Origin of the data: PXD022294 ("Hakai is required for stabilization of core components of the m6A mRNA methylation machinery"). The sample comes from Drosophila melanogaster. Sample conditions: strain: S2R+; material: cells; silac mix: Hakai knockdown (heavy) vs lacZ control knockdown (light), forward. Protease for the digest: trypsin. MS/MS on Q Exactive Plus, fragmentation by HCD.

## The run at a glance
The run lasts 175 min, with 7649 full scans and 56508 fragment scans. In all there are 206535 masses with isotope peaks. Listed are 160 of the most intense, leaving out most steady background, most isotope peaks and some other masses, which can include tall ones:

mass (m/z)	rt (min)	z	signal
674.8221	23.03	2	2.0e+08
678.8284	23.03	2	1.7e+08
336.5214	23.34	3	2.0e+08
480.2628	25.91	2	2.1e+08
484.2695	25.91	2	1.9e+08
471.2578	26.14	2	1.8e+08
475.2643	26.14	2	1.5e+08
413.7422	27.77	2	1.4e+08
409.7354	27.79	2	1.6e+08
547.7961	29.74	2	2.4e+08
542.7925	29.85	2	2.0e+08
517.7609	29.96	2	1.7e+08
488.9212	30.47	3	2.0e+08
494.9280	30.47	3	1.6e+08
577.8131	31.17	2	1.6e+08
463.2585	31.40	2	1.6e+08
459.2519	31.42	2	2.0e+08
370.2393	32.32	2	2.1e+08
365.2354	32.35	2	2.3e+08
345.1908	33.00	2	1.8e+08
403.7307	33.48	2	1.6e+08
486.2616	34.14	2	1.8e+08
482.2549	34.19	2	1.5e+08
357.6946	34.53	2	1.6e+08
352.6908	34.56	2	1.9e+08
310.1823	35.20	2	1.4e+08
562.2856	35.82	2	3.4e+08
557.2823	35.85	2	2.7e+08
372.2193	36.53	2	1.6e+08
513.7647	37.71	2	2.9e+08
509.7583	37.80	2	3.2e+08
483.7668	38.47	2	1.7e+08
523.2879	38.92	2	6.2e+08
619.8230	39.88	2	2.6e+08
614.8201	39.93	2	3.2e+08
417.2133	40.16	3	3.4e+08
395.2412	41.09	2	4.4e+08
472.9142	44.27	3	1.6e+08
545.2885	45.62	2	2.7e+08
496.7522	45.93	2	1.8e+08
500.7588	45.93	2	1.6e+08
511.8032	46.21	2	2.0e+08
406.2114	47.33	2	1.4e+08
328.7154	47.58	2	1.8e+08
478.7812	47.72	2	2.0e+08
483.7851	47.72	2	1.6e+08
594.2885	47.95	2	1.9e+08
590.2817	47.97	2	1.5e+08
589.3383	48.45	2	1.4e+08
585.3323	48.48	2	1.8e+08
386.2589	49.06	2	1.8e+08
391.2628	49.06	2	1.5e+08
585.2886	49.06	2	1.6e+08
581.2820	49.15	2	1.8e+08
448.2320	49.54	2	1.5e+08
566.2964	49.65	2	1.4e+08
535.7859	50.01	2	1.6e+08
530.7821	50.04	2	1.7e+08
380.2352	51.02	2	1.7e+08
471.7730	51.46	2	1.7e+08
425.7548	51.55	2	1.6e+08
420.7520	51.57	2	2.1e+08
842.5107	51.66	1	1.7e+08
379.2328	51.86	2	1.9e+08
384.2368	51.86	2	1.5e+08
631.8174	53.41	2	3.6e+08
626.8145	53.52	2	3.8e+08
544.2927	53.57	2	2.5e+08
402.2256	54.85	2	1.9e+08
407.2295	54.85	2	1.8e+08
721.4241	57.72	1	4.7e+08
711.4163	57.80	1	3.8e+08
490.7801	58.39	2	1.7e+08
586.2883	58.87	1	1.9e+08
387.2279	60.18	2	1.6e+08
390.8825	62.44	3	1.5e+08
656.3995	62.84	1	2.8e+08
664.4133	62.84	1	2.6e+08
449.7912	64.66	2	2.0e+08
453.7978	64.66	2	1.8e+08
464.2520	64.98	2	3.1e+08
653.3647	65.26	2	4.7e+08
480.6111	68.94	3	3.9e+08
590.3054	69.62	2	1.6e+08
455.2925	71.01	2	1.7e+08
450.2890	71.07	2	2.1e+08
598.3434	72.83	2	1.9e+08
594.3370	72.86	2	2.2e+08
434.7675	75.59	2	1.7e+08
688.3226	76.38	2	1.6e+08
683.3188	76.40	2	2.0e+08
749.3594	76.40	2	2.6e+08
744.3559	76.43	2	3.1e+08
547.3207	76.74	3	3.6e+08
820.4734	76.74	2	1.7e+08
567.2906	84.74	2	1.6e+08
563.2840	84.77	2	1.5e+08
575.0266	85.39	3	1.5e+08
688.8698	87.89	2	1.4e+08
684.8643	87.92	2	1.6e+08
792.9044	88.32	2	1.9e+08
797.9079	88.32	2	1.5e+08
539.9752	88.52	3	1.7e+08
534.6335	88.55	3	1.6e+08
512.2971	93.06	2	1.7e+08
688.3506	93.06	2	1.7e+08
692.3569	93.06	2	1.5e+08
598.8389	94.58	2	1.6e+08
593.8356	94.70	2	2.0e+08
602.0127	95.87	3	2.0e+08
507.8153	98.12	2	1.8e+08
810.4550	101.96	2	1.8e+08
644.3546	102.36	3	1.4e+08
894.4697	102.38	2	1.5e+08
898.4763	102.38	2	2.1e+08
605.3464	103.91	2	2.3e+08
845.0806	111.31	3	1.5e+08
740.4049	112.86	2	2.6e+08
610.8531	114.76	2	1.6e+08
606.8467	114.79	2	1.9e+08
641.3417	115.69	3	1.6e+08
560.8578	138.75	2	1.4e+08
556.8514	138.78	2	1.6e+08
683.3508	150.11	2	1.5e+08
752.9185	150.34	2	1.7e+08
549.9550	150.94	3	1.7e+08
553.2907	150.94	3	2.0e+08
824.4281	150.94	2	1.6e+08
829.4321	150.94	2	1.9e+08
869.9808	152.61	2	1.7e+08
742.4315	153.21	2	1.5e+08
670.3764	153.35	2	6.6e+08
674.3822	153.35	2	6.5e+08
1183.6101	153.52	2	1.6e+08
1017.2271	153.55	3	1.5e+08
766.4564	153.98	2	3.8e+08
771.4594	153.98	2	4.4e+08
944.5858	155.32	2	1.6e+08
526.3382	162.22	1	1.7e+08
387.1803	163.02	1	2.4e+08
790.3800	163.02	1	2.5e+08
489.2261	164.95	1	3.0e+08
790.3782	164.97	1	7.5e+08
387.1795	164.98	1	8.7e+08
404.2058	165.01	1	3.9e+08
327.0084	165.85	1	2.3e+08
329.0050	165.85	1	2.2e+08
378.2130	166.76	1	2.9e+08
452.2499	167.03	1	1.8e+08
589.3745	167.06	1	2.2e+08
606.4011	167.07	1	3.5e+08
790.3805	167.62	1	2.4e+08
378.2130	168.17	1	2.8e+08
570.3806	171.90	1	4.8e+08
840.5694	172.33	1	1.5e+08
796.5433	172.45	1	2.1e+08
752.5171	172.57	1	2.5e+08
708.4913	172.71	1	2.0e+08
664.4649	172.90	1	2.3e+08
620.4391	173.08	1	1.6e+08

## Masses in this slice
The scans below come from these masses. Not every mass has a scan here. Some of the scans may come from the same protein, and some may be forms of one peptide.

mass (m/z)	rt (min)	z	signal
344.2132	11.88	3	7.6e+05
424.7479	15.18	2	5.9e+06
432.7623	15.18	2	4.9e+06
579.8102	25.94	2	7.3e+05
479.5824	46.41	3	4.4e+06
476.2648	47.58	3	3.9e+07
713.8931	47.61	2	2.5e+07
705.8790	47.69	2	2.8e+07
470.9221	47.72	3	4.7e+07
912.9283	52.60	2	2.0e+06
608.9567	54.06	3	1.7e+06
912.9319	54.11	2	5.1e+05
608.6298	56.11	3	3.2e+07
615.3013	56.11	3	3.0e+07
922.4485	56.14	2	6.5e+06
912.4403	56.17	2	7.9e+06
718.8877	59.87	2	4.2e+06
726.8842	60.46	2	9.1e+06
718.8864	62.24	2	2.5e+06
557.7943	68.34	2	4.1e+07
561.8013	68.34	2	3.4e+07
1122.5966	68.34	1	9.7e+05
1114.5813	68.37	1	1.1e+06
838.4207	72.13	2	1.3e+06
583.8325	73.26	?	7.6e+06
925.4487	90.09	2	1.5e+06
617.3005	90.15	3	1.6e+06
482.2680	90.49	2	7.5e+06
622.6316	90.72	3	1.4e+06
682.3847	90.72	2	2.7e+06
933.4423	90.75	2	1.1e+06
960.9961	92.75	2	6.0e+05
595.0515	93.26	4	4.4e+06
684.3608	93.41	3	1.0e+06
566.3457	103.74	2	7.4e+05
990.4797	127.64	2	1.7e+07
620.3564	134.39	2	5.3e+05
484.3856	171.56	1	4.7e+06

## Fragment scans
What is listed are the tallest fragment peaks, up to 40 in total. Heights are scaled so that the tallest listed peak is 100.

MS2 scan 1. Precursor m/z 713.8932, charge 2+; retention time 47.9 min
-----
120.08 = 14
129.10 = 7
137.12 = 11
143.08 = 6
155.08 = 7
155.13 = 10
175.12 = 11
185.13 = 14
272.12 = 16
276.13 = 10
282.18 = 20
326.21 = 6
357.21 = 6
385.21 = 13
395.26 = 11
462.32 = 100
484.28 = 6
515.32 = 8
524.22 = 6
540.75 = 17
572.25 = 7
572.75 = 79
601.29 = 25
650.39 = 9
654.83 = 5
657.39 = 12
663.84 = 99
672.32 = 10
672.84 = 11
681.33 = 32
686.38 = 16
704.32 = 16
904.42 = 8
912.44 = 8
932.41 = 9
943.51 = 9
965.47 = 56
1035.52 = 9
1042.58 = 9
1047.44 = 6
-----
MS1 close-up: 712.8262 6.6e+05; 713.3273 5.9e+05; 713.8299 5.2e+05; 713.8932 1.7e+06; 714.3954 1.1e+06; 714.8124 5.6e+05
Explained peaks:
155.13,y1
462.32,y4
943.51,y8
1042.58,y9
143.08,b2
272.12,b3
385.21,b4
484.28,b5
965.47,b9
137.12,y1-H2O
357.21,a4
Possible peptides:
1) AAEIVK(+8)DDDPPIK(+8) 99%
From: Protein disulfide-isomerase (ERp60, Q3YMU0)

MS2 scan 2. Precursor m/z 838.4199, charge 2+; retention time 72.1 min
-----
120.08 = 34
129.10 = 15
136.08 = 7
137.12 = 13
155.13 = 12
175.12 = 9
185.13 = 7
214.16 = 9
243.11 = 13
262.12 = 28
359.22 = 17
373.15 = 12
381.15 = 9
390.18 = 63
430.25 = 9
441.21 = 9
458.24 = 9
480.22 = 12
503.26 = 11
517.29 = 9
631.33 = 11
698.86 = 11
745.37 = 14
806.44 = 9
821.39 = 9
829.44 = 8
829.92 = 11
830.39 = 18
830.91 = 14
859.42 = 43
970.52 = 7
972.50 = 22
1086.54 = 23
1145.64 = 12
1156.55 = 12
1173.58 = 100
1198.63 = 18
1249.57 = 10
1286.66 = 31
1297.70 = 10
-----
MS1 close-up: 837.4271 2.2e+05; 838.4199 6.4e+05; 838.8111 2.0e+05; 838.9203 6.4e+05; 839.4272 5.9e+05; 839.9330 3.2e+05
Explained peaks:
155.13,y1
359.22,y3
430.25,y4
517.29,y5
631.33,y6
745.37,y7
859.42,y8
972.50,y9
1086.54,y10
1173.58,y11
1286.66,y12
262.12,b2
390.18,b3
503.26,b4
137.12,y1-H2O
1156.55,y11-NH3
698.86,y13-H2O^2
373.15,b3-NH3
243.11,internal NQ
120.08,Imm-F
Possible peptides:
1) FNQISNLNNNSAGFK(+8) 99%
From: Autophagy-related protein 13 homolog (Atg13, Q9VHR6)

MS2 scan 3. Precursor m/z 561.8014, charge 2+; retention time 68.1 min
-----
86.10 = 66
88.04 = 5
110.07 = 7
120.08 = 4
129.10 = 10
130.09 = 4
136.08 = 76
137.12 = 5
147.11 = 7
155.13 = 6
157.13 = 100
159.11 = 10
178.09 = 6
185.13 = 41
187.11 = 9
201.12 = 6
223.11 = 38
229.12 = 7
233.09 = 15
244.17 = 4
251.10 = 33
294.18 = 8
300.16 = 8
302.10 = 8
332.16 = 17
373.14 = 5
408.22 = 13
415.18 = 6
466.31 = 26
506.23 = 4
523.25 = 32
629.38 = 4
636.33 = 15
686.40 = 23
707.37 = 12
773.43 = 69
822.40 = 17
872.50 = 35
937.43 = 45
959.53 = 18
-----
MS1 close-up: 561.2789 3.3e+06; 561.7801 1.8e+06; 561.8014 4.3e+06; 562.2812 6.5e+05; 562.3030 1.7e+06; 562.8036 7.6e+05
Explained peaks:
155.13,y1
466.31,y4
629.38,y5
686.40,y6
773.43,y7
872.50,y8
959.53,y9
251.10,b2
137.12,y1-H2O
233.09,b2-H2O
332.16,b3-H2O
223.11,a2
159.11,internal SV-CO
187.11,internal SV
86.10,Imm-L/I
136.08,Imm-Y
Possible peptides:
1) YSVSGYPTLK(+8) 99%
From: Protein disulfide-isomerase (ERp60, Q3YMU0)

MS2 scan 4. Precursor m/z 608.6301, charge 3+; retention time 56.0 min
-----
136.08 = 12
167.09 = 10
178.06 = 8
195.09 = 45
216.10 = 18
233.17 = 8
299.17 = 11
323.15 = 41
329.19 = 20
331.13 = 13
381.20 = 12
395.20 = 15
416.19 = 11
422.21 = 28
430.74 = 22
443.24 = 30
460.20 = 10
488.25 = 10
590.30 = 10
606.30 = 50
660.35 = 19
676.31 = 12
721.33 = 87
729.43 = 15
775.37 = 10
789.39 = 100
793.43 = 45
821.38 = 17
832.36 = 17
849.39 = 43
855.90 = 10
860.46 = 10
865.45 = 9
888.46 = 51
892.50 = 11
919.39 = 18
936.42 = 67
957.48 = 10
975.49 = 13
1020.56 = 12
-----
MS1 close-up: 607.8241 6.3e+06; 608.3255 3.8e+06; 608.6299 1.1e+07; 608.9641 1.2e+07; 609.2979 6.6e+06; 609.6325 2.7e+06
Explained peaks:
329.19,y3
443.24,y4
606.30,y5
721.33,y6
849.39,y7
936.42,y8
855.90,y14^2
660.35,b5
789.39,b6
395.20,b6^2
888.46,b7
975.49,b8
488.25,b8^2
832.36,y7-NH3
416.19,y7-H2O^2
919.39,y8-NH3
460.20,y8-NH3^2
957.48,b8-H2O
233.17,a2
860.46,a7
216.10,internal SQ
331.13,internal SQD
136.08,Imm-Y
Possible peptides:
1) IFRQDEVSQDYNGPR 99%
From: Protein disulfide-isomerase (ERp60, Q3YMU0)
Probably co-isolated: GHQVPAAFM(ox)IK [z=2] - b2 195.09, b3 323.15, b4 422.21, b6 590.30, y7 793.43, y8 892.50, y9 1020.56

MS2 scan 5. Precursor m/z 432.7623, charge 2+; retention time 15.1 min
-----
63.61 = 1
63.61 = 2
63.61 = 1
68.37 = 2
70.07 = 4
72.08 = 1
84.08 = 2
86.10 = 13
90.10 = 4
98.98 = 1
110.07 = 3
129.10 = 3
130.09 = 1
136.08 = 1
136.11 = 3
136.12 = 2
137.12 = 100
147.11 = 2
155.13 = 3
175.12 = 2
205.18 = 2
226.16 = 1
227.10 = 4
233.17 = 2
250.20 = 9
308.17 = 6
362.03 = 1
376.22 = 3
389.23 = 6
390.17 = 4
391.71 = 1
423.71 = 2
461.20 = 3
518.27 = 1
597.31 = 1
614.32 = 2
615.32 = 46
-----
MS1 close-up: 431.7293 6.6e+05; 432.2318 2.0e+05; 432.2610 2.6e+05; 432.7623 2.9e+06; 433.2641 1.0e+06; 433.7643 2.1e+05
Explained peaks:
155.13,y1
226.16,y2
389.23,y3
518.27,y4
615.32,y5
308.17,y5^2
376.22,y6^2
250.20,b2
137.12,y1-H2O
597.31,y5-H2O
233.17,b2-NH3
390.17,internal PEY
461.20,internal PEYA
70.07,Imm-P
86.10,Imm-L/I
136.08,Imm-Y
Possible peptides:
1) LK(+8)PEYAK(+8) 99%
From: Protein disulfide-isomerase (ERp60, Q3YMU0)

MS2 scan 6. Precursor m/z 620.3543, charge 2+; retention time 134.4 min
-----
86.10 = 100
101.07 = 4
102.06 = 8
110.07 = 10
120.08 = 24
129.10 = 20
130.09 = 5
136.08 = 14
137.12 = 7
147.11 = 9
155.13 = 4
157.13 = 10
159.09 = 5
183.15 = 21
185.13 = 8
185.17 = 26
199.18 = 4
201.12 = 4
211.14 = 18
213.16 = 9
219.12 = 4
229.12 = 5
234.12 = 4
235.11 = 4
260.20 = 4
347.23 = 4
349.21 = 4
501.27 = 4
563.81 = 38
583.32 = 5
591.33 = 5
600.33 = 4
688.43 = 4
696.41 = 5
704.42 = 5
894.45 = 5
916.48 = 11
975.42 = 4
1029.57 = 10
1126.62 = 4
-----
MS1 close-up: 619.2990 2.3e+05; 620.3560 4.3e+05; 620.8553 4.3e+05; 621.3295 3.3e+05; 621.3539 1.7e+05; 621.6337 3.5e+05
Explained peaks:
147.11,y1
260.20,y2
347.23,y3
688.43,y6
916.48,y7
1029.57,y8
1126.62,y9
563.81,y9^2
211.14,b2
129.10,y1-H2O
130.09,y1-NH3
183.15,a2
201.12,internal IS
229.12,internal VE
86.10,Imm-L/I
102.06,Imm-E
Possible peptides:
1) LPLC(nem)VEISLK 99%
From: Autophagy-related protein 13 homolog (Atg13, Q9VHR6)

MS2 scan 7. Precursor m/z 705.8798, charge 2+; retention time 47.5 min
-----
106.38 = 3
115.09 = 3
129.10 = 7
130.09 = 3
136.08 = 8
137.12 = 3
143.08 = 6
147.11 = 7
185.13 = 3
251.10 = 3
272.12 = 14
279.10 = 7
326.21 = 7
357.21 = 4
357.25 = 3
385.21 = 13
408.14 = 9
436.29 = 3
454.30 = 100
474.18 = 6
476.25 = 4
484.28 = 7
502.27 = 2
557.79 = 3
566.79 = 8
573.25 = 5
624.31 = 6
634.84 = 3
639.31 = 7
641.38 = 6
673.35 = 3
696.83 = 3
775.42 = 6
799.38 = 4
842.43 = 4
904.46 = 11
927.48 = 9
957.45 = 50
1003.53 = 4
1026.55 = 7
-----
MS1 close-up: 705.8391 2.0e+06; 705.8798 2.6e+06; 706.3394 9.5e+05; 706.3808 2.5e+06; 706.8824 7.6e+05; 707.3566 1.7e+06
Relative to scan 1, this peptide measures about 16.03 Da lighter. The peaks in common include scan 1's b2, b3, b4 and b5. Shifted by that mass: scan 1's y8 to 927.48, y9 to 1026.55.
Explained peaks:
147.11,y1
357.25,y3
454.30,y4
799.38,y7
927.48,y8
1026.55,y9
634.84,y11^2
143.08,b2
272.12,b3
385.21,b4
484.28,b5
842.43,b8
957.45,b9
129.10,y1-H2O
130.09,y1-NH3
436.29,y4-H2O
624.31,b12-NH3^2
115.09,a2
357.21,a4
474.18,internal KDDD
Possible peptides:
1) AAEIVKDDDPPIK 99%
From: Protein disulfide-isomerase (ERp60, Q3YMU0)

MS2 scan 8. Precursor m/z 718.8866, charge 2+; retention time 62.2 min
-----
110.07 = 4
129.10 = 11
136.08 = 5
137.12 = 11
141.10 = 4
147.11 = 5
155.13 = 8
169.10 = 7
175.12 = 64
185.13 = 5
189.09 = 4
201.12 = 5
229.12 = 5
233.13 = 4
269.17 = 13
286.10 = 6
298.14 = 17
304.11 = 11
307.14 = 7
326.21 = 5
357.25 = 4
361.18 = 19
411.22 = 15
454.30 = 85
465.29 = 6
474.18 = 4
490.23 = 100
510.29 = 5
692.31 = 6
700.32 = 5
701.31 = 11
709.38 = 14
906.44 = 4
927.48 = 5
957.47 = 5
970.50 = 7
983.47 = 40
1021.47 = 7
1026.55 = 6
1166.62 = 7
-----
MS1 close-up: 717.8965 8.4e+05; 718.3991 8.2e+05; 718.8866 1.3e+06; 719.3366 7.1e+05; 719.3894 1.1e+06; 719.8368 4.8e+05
Compared with scan 7, the neutral mass is about 26.01 Da heavier. The peaks in common include scan 7's y1, y3, y4, y8 and y9. Moved by the same mass: scan 7's b2 to 169.10, b3 to 298.14, b4 to 411.22, b5 to 510.29, b9 to 983.47.
Explained peaks:
147.11,y1
357.25,y3
454.30,y4
927.48,y8
1026.55,y9
169.10,b2
298.14,b3
411.22,b4
510.29,b5
983.47,b9
129.10,y1-H2O
141.10,a2
474.18,internal KDDD
Possible peptides:
1) (+26)-AAEIVKDDDPPIK 85%
From: Protein disulfide-isomerase (ERp60, Q3YMU0)

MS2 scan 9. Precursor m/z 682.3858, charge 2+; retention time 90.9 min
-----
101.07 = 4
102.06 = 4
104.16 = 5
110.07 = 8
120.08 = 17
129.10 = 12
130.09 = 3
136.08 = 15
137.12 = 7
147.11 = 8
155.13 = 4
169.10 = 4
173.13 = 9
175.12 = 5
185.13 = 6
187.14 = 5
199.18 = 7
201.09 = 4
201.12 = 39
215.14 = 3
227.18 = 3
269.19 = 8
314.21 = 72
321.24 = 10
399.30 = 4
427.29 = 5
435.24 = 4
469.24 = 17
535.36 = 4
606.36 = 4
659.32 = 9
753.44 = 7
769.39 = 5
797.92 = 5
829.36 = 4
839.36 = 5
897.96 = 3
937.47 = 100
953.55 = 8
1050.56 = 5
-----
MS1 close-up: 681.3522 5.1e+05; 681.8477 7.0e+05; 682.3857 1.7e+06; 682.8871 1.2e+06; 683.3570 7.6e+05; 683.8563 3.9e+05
Explained peaks:
175.12,y1
769.39,y7
937.47,y9
469.24,y9^2
1050.56,y10
201.12,b2
314.21,b3
427.29,b4
173.13,a2
399.30,a4
169.10,internal PA
199.18,internal LL-CO
227.18,internal LL
136.08,Imm-Y
Possible peptides:
1) SLLIPASATATYR 99%
From: Autophagy-related protein 13 homolog (Atg13, Q9VHR6)

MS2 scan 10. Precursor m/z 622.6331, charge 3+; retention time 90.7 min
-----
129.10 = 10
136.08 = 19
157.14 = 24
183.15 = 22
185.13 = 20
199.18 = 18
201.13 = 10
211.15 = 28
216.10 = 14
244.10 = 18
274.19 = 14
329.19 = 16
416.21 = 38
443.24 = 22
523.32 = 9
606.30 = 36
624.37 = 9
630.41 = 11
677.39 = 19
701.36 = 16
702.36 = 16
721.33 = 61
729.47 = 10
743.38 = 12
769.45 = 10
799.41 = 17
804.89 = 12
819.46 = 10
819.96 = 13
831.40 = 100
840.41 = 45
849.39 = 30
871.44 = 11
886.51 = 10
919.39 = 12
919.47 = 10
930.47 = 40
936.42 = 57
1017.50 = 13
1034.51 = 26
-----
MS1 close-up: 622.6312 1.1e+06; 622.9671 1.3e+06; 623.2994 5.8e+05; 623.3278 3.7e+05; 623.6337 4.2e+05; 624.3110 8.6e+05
Against scan 4, this peptide measures about 42.01 Da heavier. Shared peaks include scan 4's y3, y4, y5, y6, y7 and y8. Shifted by that mass, divided by the ion's charge: that scan's b5 to 702.36, b6 to 831.40, b6^2 to 416.21, b7 to 930.47, b8 to 1017.50.
Explained peaks:
329.19,y3
443.24,y4
606.30,y5
721.33,y6
849.39,y7
936.42,y8
702.36,b5
831.40,b6
416.21,b6^2
930.47,b7
1017.50,b8
919.39,y8-NH3
136.08,Imm-Y
Possible peptides:
1) (ac)-IFRQDEVSQDYNGPR 70%
From: Protein disulfide-isomerase (ERp60, Q3YMU0), if the peptide is right

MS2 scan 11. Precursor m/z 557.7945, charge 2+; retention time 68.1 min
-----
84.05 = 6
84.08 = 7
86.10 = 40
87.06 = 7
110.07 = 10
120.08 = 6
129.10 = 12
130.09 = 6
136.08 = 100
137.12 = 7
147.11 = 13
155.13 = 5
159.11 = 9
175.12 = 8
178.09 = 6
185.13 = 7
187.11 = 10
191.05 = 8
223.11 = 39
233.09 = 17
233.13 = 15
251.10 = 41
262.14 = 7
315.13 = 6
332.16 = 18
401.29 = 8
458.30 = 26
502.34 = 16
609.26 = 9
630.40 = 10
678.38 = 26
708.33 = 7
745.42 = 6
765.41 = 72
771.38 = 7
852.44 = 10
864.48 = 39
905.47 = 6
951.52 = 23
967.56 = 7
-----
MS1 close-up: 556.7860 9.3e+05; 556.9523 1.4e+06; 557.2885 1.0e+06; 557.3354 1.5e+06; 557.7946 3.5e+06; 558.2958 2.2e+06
Relative to scan 3, this peptide measures about 8.01 Da lighter. Recurring here: scan 3's b2. Shifted by that mass: that scan's y1 to 147.11, y4 to 458.30, y6 to 678.38, y7 to 765.41, y8 to 864.48.
Explained peaks:
147.11,y1
458.30,y4
678.38,y6
765.41,y7
864.48,y8
951.52,y9
251.10,b2
129.10,y1-H2O
130.09,y1-NH3
233.09,b2-H2O
332.16,b3-H2O
223.11,a2
159.11,internal SV-CO
187.11,internal SV
84.08,Imm-K-NH3
86.10,Imm-L/I
136.08,Imm-Y
Possible peptides:
1) YSVSGYPTLK 99%
From: Protein disulfide-isomerase (ERp60, Q3YMU0)

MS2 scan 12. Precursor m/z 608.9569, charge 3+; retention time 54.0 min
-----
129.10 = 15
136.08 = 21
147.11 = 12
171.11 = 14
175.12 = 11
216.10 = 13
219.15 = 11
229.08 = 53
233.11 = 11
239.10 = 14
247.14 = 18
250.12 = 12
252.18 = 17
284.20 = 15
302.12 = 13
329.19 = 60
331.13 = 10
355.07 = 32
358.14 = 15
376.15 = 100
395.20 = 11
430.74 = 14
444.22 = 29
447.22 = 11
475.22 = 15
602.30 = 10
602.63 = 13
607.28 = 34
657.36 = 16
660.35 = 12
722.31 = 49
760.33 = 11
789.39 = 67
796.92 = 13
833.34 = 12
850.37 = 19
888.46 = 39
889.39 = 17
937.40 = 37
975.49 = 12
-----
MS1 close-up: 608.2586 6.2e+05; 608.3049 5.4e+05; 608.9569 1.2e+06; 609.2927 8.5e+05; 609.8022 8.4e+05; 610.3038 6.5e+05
Relative to scan 4, this peptide measures about 0.98 Da heavier. Recurring here: scan 4's b5, b6, b6^2, b7, b8 and y3. Shifted by that mass: scan 4's y4 to 444.22, y5 to 607.28, y6 to 722.31, y7 to 850.37, y8 to 937.40.
Explained peaks:
175.12,y1
329.19,y3
444.22,y4
607.28,y5
722.31,y6
850.37,y7
937.40,y8
660.35,b5
789.39,b6
395.20,b6^2
888.46,b7
975.49,b8
833.34,y7-NH3
216.10,internal SQ
331.13,internal SQD
136.08,Imm-Y
Possible peptides:
1) IFRQDEVSQDYN(deam)GPR 99%
From: Protein disulfide-isomerase (ERp60, Q3YMU0)

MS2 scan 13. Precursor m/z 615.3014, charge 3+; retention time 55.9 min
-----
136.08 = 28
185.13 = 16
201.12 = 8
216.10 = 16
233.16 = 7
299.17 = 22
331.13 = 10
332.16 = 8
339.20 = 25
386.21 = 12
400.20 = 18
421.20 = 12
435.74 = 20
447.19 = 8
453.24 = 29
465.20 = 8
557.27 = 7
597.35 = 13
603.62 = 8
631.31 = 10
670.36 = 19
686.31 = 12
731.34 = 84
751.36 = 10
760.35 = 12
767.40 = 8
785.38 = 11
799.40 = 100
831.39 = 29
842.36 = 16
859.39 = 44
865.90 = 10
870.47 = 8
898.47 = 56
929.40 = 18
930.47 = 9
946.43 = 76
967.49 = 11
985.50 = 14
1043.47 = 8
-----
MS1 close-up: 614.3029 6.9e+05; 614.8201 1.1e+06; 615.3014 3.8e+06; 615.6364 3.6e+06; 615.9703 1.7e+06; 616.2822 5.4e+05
Explained peaks:
185.13,y1
339.20,y3
453.24,y4
731.34,y6
859.39,y7
946.43,y8
865.90,y14^2
670.36,b5
799.40,b6
400.20,b6^2
898.47,b7
985.50,b8
842.36,y7-NH3
421.20,y7-H2O^2
929.40,y8-NH3
465.20,y8-NH3^2
967.49,b8-H2O
233.16,a2
870.47,a7
216.10,internal SQ
331.13,internal SQD
557.27,internal FR(+10)QD
136.08,Imm-Y
Possible peptides:
1) IFR(+10)QDEVSQDYNGPR(+10) 99%
From: Protein disulfide-isomerase (ERp60, Q3YMU0)

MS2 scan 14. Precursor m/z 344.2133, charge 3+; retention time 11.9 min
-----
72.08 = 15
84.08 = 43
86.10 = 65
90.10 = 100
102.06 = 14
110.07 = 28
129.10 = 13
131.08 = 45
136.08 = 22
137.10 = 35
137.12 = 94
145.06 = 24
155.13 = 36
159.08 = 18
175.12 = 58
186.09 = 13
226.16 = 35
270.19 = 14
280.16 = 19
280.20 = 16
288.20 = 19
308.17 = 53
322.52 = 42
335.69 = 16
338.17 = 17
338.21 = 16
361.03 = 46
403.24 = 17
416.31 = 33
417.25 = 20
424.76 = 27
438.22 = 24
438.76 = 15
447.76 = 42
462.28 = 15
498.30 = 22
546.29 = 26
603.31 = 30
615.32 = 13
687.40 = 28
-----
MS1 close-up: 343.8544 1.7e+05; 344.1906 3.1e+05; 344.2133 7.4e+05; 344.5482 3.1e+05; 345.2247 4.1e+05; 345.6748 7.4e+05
Relative to scan 5, the neutral mass is about 166.11 Da heavier. Shared peaks include scan 5's y1, y2, y5 and y5^2. Moved by the same mass: that scan's b2 to 416.31 (b3 here).
Explained peaks:
155.13,y1
226.16,y2
615.32,y5
308.17,y5^2
280.20,b2
416.31,b3
403.24,b6^2
438.76,b7^2
137.12,y1-H2O
338.21,precursor-H2O^3
86.10,Imm-L/I
102.06,Imm-E
136.08,Imm-Y
Possible peptides:
1) R(+10)LK(+8)PEYAK(+8) 95%
From: Protein disulfide-isomerase (ERp60, Q3YMU0)

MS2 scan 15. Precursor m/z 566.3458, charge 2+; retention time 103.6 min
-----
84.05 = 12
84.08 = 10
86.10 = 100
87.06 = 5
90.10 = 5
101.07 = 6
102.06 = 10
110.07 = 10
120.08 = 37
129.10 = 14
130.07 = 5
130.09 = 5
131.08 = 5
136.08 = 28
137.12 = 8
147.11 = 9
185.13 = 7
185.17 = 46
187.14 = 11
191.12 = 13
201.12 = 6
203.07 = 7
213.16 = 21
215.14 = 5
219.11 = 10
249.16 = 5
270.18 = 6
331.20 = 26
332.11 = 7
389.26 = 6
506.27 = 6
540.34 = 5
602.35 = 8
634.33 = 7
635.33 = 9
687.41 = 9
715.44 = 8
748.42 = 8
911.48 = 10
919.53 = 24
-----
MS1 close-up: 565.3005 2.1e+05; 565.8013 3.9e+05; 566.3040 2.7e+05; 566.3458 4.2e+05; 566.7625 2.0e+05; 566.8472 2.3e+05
Explained peaks:
147.11,y1
331.20,y3
602.35,y6
715.44,y7
919.53,y9
213.16,b2
270.18,b3
129.10,y1-H2O
130.09,y1-NH3
249.16,y5-H2O^2
185.17,a2
185.13,internal AI
201.12,internal IS
84.08,Imm-K-NH3
86.10,Imm-L/I
120.08,Imm-F
Possible peptides:
1) LVGFISAIPSK 99%
From: Glycylpeptide N-tetradecanoyltransferase (Nmt, O61613)

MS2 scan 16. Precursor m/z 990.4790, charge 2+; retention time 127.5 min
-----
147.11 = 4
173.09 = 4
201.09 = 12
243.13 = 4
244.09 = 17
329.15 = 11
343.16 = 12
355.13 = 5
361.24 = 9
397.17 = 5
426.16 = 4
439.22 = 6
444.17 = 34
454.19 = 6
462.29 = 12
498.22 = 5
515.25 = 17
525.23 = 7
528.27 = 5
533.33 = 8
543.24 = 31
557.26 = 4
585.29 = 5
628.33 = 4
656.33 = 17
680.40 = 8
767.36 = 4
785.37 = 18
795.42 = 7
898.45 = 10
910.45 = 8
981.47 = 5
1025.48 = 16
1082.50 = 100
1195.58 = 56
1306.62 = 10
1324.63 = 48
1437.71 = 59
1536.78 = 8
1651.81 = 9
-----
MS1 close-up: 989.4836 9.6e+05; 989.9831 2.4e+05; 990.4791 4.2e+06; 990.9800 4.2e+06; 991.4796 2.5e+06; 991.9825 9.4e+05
Explained peaks:
147.11,y1
361.24,y3
462.29,y4
533.33,y5
680.40,y6
795.42,y7
910.45,y8
1025.48,y9
1082.50,y10
1195.58,y11
1324.63,y12
1437.71,y13
1536.78,y14
1651.81,y15
201.09,b2
329.15,b3
444.17,b4
543.24,b5
656.33,b6
785.37,b7
898.45,b8
1306.62,y12-H2O
426.16,b4-H2O
525.23,b5-H2O
767.36,b7-H2O
173.09,a2
515.25,a5
628.33,a6
981.47,precursor-H2O^2
243.13,internal LE
244.09,internal QD
343.16,internal QDV
Possible peptides:
1) AEQDVLELGDDDFATTLK 99%
From: Protein disulfide-isomerase (ERp60, Q3YMU0)

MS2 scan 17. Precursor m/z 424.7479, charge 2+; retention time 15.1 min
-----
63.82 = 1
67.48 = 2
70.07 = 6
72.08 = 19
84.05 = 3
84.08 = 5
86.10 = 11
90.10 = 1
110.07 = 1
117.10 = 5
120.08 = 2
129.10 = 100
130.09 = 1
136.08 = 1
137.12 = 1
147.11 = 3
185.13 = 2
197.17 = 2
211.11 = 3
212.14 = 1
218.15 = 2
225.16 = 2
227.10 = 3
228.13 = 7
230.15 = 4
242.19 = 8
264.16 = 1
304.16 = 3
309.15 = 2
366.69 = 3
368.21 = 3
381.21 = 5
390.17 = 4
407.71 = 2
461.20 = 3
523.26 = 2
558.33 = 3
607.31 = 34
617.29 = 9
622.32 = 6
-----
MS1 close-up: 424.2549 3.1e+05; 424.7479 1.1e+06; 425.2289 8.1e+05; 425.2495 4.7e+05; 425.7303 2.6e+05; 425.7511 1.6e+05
Explained peaks:
147.11,y1
218.15,y2
381.21,y3
607.31,y5
304.16,y5^2
368.21,y6^2
242.19,b2
129.10,y1-H2O
130.09,y1-NH3
225.16,b2-NH3
390.17,internal PEY
461.20,internal PEYA
70.07,Imm-P
84.05,Imm-E-H2O
84.08,Imm-K-NH3
86.10,Imm-L/I
136.08,Imm-Y
Possible peptides:
1) LKPEYAK 95%
From: Protein disulfide-isomerase (ERp60, Q3YMU0)

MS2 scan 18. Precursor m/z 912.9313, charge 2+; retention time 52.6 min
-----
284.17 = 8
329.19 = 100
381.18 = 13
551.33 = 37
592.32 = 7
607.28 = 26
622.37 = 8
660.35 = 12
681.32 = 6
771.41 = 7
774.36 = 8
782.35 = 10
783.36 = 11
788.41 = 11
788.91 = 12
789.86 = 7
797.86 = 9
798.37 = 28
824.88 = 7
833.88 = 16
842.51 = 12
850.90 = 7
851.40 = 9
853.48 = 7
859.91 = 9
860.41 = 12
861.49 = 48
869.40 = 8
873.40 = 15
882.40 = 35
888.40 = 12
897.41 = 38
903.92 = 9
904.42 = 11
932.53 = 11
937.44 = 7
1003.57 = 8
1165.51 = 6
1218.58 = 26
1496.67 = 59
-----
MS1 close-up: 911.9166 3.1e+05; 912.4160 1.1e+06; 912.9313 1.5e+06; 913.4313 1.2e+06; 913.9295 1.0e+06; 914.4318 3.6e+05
The same neutral mass as scan 12, in a different charge state. Recurring here: that scan's b5, y3 and y5.
Explained peaks:
329.19,y3
607.28,y5
1165.51,y10
660.35,b5
1218.58,b10
1496.67,b12
903.92,precursor-H2O^2
904.42,precursor-NH3^2
Possible peptides:
1) IFRQDEVSQDYN(deam)GPR 55%
From: Protein disulfide-isomerase (ERp60, Q3YMU0), if the peptide is right

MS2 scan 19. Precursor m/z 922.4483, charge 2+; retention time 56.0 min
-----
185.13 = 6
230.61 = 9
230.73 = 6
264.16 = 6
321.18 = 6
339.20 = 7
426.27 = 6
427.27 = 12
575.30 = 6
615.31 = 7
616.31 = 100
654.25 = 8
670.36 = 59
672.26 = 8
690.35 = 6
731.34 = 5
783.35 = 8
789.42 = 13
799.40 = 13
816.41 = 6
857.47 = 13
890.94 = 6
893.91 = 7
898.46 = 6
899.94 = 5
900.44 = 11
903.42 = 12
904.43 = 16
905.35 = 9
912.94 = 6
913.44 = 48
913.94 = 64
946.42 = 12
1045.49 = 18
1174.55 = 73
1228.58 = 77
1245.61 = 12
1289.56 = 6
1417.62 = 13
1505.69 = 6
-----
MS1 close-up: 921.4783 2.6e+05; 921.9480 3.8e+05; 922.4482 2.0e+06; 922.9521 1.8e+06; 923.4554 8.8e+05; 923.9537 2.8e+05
Same neutral mass as scan 13, in a different charge state and at about the same time. Shared peaks include scan 13's b5, b6, b7, y1, y3, y6 and y8.
Explained peaks:
185.13,y1
339.20,y3
616.31,y5
731.34,y6
946.42,y8
1045.49,y9
1289.56,y11
1417.62,y12
427.27,b3
670.36,b5
799.40,b6
898.46,b7
1228.58,b10
1505.69,b12
913.44,precursor-H2O^2
913.94,precursor-NH3^2
Possible peptides:
1) IFR(+10)QDEVSQDYNGPR(+10) 99%
From: Protein disulfide-isomerase (ERp60, Q3YMU0)

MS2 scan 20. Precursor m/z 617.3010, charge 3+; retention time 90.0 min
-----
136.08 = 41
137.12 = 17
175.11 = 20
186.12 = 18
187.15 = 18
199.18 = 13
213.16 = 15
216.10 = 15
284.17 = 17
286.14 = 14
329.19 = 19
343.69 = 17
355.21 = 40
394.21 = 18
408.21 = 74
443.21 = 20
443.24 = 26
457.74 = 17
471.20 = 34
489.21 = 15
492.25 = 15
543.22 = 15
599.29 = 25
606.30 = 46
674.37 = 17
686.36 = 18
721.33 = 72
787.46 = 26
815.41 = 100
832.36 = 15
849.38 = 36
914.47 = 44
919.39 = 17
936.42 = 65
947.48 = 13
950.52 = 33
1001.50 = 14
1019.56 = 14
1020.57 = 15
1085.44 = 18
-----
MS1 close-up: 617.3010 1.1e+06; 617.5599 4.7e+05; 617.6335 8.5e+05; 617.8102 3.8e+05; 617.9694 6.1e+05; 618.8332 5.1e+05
Against scan 4, this peptide measures about 26.01 Da heavier. Recurring here: that scan's y3, y4, y5, y6, y7 and y8. Shifted by that mass, divided by the ion's charge: scan 4's b5 to 686.36, b6 to 815.41, b6^2 to 408.21, b7 to 914.47, b8 to 1001.50.
Explained peaks:
329.19,y3
443.24,y4
606.30,y5
721.33,y6
849.38,y7
936.42,y8
686.36,b5
343.69,b5^2
815.41,b6
408.21,b6^2
914.47,b7
457.74,b7^2
1001.50,b8
832.36,y7-NH3
919.39,y8-NH3
492.25,b8-H2O^2
216.10,internal SQ
136.08,Imm-Y
Possible peptides:
1) (+26)-IFRQDEVSQDYNGPR 75%
From: Protein disulfide-isomerase (ERp60, Q3YMU0), if the peptide is right

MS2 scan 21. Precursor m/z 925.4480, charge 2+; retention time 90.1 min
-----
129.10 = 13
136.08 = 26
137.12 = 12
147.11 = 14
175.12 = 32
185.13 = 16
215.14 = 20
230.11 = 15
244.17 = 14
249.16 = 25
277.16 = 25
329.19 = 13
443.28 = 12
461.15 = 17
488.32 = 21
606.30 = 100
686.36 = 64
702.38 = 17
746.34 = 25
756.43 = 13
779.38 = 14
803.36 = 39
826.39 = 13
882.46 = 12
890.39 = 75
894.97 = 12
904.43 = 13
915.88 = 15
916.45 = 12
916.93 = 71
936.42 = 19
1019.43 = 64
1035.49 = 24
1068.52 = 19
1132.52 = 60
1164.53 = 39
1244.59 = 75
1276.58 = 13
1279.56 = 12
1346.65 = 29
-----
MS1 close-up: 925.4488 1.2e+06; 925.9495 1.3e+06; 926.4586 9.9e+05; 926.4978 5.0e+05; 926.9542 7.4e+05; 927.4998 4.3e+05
Compared with scan 4, this peptide measures about 26.01 Da heavier. The peaks in common include that scan's y3, y5 and y8. Moved by the same mass: scan 4's b5 to 686.36.
Explained peaks:
175.12,y1
329.19,y3
606.30,y5
936.42,y8
1035.49,y9
1164.53,y10
1279.56,y11
443.28,b3
686.36,b5
1244.59,b10
916.93,precursor-NH3^2
136.08,Imm-Y
Possible peptides:
1) (+26)-IFRQDEVSQDYNGPR 80%
From: Protein disulfide-isomerase (ERp60, Q3YMU0), if the peptide is right

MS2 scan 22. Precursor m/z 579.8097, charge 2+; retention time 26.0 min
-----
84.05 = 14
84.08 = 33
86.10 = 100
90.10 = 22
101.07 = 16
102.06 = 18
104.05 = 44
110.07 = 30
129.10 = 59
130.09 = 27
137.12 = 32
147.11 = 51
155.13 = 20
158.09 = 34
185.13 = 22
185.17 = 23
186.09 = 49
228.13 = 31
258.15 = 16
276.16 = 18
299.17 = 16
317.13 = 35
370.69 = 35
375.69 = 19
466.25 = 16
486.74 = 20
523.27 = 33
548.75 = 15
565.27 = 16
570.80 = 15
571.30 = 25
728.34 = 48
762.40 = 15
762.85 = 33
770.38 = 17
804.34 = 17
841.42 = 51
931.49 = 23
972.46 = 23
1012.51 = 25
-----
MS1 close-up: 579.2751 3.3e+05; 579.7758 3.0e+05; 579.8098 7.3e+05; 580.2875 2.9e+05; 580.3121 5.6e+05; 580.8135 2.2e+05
Explained peaks:
147.11,y1
276.16,y2
931.49,y8
466.25,y8^2
523.27,y9^2
228.13,b2
299.17,b3
770.38,b7
1012.51,b9
129.10,y1-H2O
130.09,y1-NH3
258.15,y2-H2O
570.80,precursor-H2O^2
571.30,precursor-NH3^2
84.05,Imm-E-H2O
84.08,Imm-K-NH3
86.10,Imm-L/I
102.06,Imm-E
Possible peptides:
1) LNAAERDLEK 99%
From: Autophagy-related protein 13 homolog (Atg13, Q9VHR6)

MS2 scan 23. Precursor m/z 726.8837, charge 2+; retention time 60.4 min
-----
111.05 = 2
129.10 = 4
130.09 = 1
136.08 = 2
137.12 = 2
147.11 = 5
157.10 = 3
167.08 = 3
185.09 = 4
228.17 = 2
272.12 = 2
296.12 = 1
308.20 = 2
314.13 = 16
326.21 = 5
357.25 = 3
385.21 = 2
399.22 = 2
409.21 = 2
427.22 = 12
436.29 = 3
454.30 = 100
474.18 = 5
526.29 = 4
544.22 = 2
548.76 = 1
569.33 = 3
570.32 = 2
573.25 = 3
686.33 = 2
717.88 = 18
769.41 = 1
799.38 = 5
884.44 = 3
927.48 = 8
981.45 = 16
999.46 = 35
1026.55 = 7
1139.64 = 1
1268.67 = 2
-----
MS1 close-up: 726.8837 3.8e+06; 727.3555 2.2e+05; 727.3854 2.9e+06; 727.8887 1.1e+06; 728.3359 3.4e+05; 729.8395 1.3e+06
Relative to scan 7, the neutral mass is about 42.01 Da heavier. Shared peaks include that scan's y1, y3, y4, y7, y8 and y9. Shifted by that mass: scan 7's b2 to 185.09, b3 to 314.13, b4 to 427.22, b5 to 526.29, b8 to 884.44.
Explained peaks:
147.11,y1
357.25,y3
454.30,y4
569.33,y5
799.38,y7
927.48,y8
1026.55,y9
1139.64,y10
570.32,y10^2
1268.67,y11
185.09,b2
314.13,b3
427.22,b4
526.29,b5
769.41,b7
385.21,b7^2
884.44,b8
999.46,b9
548.76,b10^2
129.10,y1-H2O
130.09,y1-NH3
436.29,y4-H2O
167.08,b2-H2O
296.12,b3-H2O
409.21,b4-H2O
981.45,b9-H2O
157.10,a2
399.22,a4
717.88,precursor-H2O^2
228.17,internal VK
308.20,internal PPI
474.18,internal KDDD
Possible peptides:
1) (ac)-AAEIVKDDDPPIK 75%
From: Protein disulfide-isomerase (ERp60, Q3YMU0), if the peptide is right

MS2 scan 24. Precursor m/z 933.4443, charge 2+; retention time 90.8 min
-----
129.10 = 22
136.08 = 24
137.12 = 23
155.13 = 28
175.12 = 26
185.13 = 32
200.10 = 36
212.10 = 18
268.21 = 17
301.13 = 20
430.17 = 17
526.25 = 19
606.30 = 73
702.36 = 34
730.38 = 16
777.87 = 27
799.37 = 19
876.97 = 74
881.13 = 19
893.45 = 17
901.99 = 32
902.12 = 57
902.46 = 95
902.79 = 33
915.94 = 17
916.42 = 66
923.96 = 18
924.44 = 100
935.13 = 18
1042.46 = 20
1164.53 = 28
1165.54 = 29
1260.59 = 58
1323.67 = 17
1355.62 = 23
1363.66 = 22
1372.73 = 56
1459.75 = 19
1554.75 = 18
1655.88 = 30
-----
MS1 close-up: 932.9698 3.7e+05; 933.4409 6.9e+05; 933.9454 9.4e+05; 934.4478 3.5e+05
Explained peaks: no ion series assigned
Possible peptides: unknown

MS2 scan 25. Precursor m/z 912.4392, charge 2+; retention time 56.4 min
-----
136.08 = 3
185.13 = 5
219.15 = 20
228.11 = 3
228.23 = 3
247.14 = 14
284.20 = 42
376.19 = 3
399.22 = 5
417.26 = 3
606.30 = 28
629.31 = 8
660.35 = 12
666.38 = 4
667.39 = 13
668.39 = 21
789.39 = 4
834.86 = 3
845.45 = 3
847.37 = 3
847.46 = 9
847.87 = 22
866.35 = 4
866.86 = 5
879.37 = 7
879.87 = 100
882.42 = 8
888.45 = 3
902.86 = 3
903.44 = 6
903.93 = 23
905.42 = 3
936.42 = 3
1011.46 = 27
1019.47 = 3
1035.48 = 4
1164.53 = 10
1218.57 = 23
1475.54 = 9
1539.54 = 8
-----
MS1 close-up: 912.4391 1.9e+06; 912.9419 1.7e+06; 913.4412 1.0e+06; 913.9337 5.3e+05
The same neutral mass as scan 4, in a different charge state and at about the same time. The peaks in common include scan 4's b5, b6, b7, y5 and y8.
Explained peaks:
606.30,y5
936.42,y8
1035.48,y9
1164.53,y10
417.26,b3
660.35,b5
789.39,b6
888.45,b7
1218.57,b10
847.37,y14-NH3^2
903.44,precursor-H2O^2
903.93,precursor-NH3^2
136.08,Imm-Y
Possible peptides:
1) IFRQDEVSQDYNGPR 90%
From: Protein disulfide-isomerase (ERp60, Q3YMU0)

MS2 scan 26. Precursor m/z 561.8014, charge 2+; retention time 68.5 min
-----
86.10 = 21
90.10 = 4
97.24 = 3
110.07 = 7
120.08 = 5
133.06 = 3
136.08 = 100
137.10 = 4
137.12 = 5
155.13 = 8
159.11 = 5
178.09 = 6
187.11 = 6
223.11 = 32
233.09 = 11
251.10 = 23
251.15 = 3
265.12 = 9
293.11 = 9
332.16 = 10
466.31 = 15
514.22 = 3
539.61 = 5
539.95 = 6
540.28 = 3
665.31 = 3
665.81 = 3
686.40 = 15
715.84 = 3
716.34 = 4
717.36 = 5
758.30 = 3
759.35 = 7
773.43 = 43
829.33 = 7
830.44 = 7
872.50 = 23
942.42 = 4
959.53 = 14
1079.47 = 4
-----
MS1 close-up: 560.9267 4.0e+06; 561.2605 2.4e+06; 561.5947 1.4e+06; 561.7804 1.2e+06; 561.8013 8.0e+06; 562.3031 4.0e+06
Same precursor as scan 3 and at about the same time. Shared peaks include scan 3's b2, y1, y4, y6, y7, y8 and y9.
Explained peaks:
155.13,y1
466.31,y4
686.40,y6
773.43,y7
872.50,y8
959.53,y9
251.10,b2
137.12,y1-H2O
233.09,b2-H2O
332.16,b3-H2O
223.11,a2
159.11,internal SV-CO
187.11,internal SV
86.10,Imm-L/I
136.08,Imm-Y
Possible peptides:
1) YSVSGYPTLK(+8) 99%
From: Protein disulfide-isomerase (ERp60, Q3YMU0)

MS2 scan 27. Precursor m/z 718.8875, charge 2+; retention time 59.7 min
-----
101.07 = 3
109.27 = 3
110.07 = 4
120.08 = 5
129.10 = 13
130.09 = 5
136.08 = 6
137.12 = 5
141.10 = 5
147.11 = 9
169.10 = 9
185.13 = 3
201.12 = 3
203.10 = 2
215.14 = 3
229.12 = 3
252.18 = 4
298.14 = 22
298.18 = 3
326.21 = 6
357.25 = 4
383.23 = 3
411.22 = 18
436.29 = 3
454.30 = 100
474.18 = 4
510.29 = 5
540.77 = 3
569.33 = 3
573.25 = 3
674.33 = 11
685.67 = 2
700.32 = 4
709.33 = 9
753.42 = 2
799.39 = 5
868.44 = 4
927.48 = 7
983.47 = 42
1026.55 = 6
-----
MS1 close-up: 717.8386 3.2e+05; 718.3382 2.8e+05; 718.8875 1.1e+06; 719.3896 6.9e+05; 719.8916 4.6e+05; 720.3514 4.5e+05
Same precursor as scan 8, but 3 min earlier. The peaks in common include scan 8's b4, b5, b9, y1, y3, y4, y8 and y9.
Explained peaks:
147.11,y1
357.25,y3
454.30,y4
569.33,y5
799.39,y7
927.48,y8
1026.55,y9
169.10,b2
298.14,b3
411.22,b4
510.29,b5
753.42,b7
868.44,b8
983.47,b9
540.77,b10^2
129.10,y1-H2O
130.09,y1-NH3
436.29,y4-H2O
141.10,a2
383.23,a4
474.18,internal KDDD
Possible peptides:
1) (+26)-AAEIVKDDDPPIK 85%
From: Protein disulfide-isomerase (ERp60, Q3YMU0)

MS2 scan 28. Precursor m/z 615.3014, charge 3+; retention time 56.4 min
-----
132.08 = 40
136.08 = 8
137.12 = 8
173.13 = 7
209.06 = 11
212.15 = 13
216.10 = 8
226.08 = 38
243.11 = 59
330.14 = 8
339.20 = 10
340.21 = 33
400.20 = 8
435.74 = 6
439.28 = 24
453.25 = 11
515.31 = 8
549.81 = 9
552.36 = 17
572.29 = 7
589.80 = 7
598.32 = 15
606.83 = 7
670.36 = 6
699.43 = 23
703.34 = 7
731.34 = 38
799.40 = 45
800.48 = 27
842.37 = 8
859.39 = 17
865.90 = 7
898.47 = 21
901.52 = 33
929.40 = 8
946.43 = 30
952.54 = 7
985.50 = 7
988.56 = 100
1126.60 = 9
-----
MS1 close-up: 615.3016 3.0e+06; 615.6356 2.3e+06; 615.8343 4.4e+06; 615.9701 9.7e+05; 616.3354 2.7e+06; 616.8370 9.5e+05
Same precursor as scan 13 and at about the same time. Recurring here: scan 13's b7, b8, y3, y4, y6, y7, y8 and y14^2.
Explained peaks:
339.20,y3
453.25,y4
731.34,y6
859.39,y7
946.43,y8
865.90,y14^2
670.36,b5
799.40,b6
400.20,b6^2
898.47,b7
985.50,b8
842.37,y7-NH3
929.40,y8-NH3
136.08,Imm-Y
Possible peptides:
1) IFR(+10)QDEVSQDYNGPR(+10) 99%
From: Protein disulfide-isomerase (ERp60, Q3YMU0)

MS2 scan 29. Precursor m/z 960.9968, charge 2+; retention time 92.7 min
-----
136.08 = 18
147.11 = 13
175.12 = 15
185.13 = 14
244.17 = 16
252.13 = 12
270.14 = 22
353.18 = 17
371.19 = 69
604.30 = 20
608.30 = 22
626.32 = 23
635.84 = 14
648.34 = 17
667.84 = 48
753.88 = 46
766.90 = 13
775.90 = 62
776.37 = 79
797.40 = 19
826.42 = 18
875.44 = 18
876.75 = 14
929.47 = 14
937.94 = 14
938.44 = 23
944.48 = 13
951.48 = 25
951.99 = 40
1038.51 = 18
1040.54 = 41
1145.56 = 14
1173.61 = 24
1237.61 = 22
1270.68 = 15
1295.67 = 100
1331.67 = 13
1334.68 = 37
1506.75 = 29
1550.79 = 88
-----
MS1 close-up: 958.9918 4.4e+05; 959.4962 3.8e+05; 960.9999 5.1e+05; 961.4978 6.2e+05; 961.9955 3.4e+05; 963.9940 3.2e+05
Explained peaks:
147.11,y1
951.48,y8
1038.51,y9
1237.61,y11
1506.75,y14
753.88,y14^2
797.40,y15^2
Possible peptides:
1) LTISPTAAQSESNTIM(ox)LK 65%
From: Autophagy-related protein 13 homolog (Atg13, Q9VHR6), if the peptide is right
Probably co-isolated: GFQEQSAGQLVPNDFQR [z=2] - y1 175.12, y6 776.37, y7 875.44, b11 1145.56, y10 1173.61, y12 1331.67

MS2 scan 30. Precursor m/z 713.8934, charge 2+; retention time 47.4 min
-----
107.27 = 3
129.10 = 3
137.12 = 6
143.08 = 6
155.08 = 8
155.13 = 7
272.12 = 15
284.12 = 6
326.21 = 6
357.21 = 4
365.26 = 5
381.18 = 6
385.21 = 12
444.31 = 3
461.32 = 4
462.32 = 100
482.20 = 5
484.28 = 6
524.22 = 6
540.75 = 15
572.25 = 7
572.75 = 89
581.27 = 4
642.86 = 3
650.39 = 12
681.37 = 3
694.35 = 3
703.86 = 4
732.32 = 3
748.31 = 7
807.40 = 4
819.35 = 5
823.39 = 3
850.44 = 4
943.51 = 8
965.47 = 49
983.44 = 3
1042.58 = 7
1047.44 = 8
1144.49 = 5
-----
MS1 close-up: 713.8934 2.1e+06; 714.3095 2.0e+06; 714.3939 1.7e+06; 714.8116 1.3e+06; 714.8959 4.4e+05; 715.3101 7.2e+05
Same precursor as scan 1 and at about the same time. The peaks in common include that scan's b3, b4, b5, b9, y1, y4, y8 and y9.
Explained peaks:
155.13,y1
365.26,y3
462.32,y4
807.40,y7
943.51,y8
1042.58,y9
642.86,y11^2
143.08,b2
272.12,b3
385.21,b4
484.28,b5
850.44,b8
965.47,b9
137.12,y1-H2O
444.31,y4-H2O
357.21,a4
482.20,internal K(+8)DDD
Possible peptides:
1) AAEIVK(+8)DDDPPIK(+8) 99%
From: Protein disulfide-isomerase (ERp60, Q3YMU0)

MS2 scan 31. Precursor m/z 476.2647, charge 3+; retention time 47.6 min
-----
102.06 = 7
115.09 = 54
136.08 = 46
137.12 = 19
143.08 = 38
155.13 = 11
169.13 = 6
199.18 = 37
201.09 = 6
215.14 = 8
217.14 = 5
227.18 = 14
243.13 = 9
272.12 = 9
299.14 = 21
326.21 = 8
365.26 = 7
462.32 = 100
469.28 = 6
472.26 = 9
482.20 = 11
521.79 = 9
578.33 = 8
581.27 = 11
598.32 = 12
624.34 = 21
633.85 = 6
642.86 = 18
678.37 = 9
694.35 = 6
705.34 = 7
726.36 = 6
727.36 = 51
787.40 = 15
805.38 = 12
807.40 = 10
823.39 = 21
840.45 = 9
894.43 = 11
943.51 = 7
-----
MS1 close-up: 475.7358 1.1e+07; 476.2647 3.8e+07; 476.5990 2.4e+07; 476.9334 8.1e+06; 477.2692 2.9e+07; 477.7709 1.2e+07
Same neutral mass as scan 30, in a different charge state and at about the same time. The peaks in common include scan 30's b2, b3, y1, y3, y4, y7, y8 and y11^2.
Explained peaks:
155.13,y1
365.26,y3
462.32,y4
807.40,y7
943.51,y8
472.26,y8^2
521.79,y9^2
578.33,y10^2
642.86,y11^2
678.37,y12^2
143.08,b2
272.12,b3
137.12,y1-H2O
633.85,y11-H2O^2
115.09,a2
201.09,internal AE
215.14,internal EI-CO
243.13,internal EI
482.20,internal K(+8)DDD
102.06,Imm-E
Possible peptides:
1) AAEIVK(+8)DDDPPIK(+8) 99%
From: Protein disulfide-isomerase (ERp60, Q3YMU0)

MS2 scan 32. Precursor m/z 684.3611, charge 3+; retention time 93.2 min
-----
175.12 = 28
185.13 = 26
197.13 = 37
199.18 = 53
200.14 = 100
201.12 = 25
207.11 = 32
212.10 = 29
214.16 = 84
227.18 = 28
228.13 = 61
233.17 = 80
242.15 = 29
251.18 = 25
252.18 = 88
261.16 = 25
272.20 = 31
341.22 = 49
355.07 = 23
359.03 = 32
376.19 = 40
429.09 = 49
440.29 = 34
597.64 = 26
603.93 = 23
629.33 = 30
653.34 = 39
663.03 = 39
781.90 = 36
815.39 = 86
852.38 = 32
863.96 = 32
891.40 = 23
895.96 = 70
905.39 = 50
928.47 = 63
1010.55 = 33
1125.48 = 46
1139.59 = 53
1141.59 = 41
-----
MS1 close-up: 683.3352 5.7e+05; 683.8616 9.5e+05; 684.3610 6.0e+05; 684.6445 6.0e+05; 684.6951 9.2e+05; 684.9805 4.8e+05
Explained peaks:
653.34,y12^2
781.90,y14^2
895.96,y16^2
597.64,y16^3
261.16,b2
376.19,b3
863.96,y16-CH4SO^2
233.17,a2
663.03,precursor-CH4SO^3
Possible peptides:
1) FIDIEKPLRPGAFTDM(ox)GK 60%
From: Autophagy-related protein 13 homolog (Atg13, Q9VHR6), if the peptide is right

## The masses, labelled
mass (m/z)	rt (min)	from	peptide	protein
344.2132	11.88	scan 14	R(+10)LK(+8)PEYAK(+8)	ERp60
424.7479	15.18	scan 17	LKPEYAK	ERp60
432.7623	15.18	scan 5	LK(+8)PEYAK(+8)	ERp60
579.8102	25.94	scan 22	LNAAERDLEK	Atg13
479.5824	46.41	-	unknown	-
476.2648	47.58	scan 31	AAEIVK(+8)DDDPPIK(+8)	ERp60
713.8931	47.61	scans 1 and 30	AAEIVK(+8)DDDPPIK(+8)	ERp60
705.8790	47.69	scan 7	AAEIVKDDDPPIK	ERp60
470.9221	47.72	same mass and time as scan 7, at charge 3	AAEIVKDDDPPIK	ERp60
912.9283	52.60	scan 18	IFRQDEVSQDYN(deam)GPR (uncertain)	ERp60, if the peptide is right
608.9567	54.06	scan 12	IFRQDEVSQDYN(deam)GPR	ERp60
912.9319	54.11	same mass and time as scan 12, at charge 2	IFRQDEVSQDYN(deam)GPR	ERp60
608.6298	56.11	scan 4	IFRQDEVSQDYNGPR	ERp60
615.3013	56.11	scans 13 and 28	IFR(+10)QDEVSQDYNGPR(+10)	ERp60
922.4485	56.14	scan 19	IFR(+10)QDEVSQDYNGPR(+10)	ERp60
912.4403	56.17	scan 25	IFRQDEVSQDYNGPR	ERp60
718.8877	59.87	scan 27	(+26)-AAEIVKDDDPPIK	ERp60
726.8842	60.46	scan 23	(ac)-AAEIVKDDDPPIK (uncertain)	ERp60, if the peptide is right
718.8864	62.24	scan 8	(+26)-AAEIVKDDDPPIK	ERp60
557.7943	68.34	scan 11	YSVSGYPTLK	ERp60
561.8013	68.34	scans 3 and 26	YSVSGYPTLK(+8)	ERp60
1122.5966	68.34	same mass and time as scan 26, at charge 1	YSVSGYPTLK(+8)	ERp60
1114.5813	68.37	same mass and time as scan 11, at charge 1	YSVSGYPTLK	ERp60
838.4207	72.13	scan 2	FNQISNLNNNSAGFK(+8)	Atg13
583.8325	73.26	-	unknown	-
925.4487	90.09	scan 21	(+26)-IFRQDEVSQDYNGPR (uncertain)	ERp60, if the peptide is right
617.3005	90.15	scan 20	(+26)-IFRQDEVSQDYNGPR (uncertain)	ERp60, if the peptide is right
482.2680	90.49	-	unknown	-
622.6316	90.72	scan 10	(ac)-IFRQDEVSQDYNGPR (uncertain)	ERp60, if the peptide is right
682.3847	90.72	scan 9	SLLIPASATATYR	Atg13
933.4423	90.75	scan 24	unknown	-
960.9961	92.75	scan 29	LTISPTAAQSESNTIM(ox)LK (uncertain)	Atg13, if the peptide is right
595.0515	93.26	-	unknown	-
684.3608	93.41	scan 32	FIDIEKPLRPGAFTDM(ox)GK (uncertain)	Atg13, if the peptide is right
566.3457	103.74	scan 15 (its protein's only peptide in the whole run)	LVGFISAIPSK	Nmt (rests on one peptide)
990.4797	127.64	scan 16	AEQDVLELGDDDFATTLK	ERp60
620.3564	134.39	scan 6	LPLC(nem)VEISLK	Atg13
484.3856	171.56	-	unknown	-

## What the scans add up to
- Scans 1, 3, 4, 5, 7, 8, 11, 12, 13, 14, 16, 17, 19, 25, 26, 27, 28, 30 and 31: 6 peptides of Protein disulfide-isomerase (ERp60, Q3YMU0). These scans cover residues 20-37, 56-76 and 93-117 of its 489 residues. Scans 10, 18, 20, 21 and 23 may belong here too.
- Scans 2, 6, 9 and 22: 4 peptides of Autophagy-related protein 13 homolog (Atg13, Q9VHR6). These scans cover residues 6-15, 80-89, 343-357 and 372-384 of its 523 residues. Scans 29 and 32 may belong here too.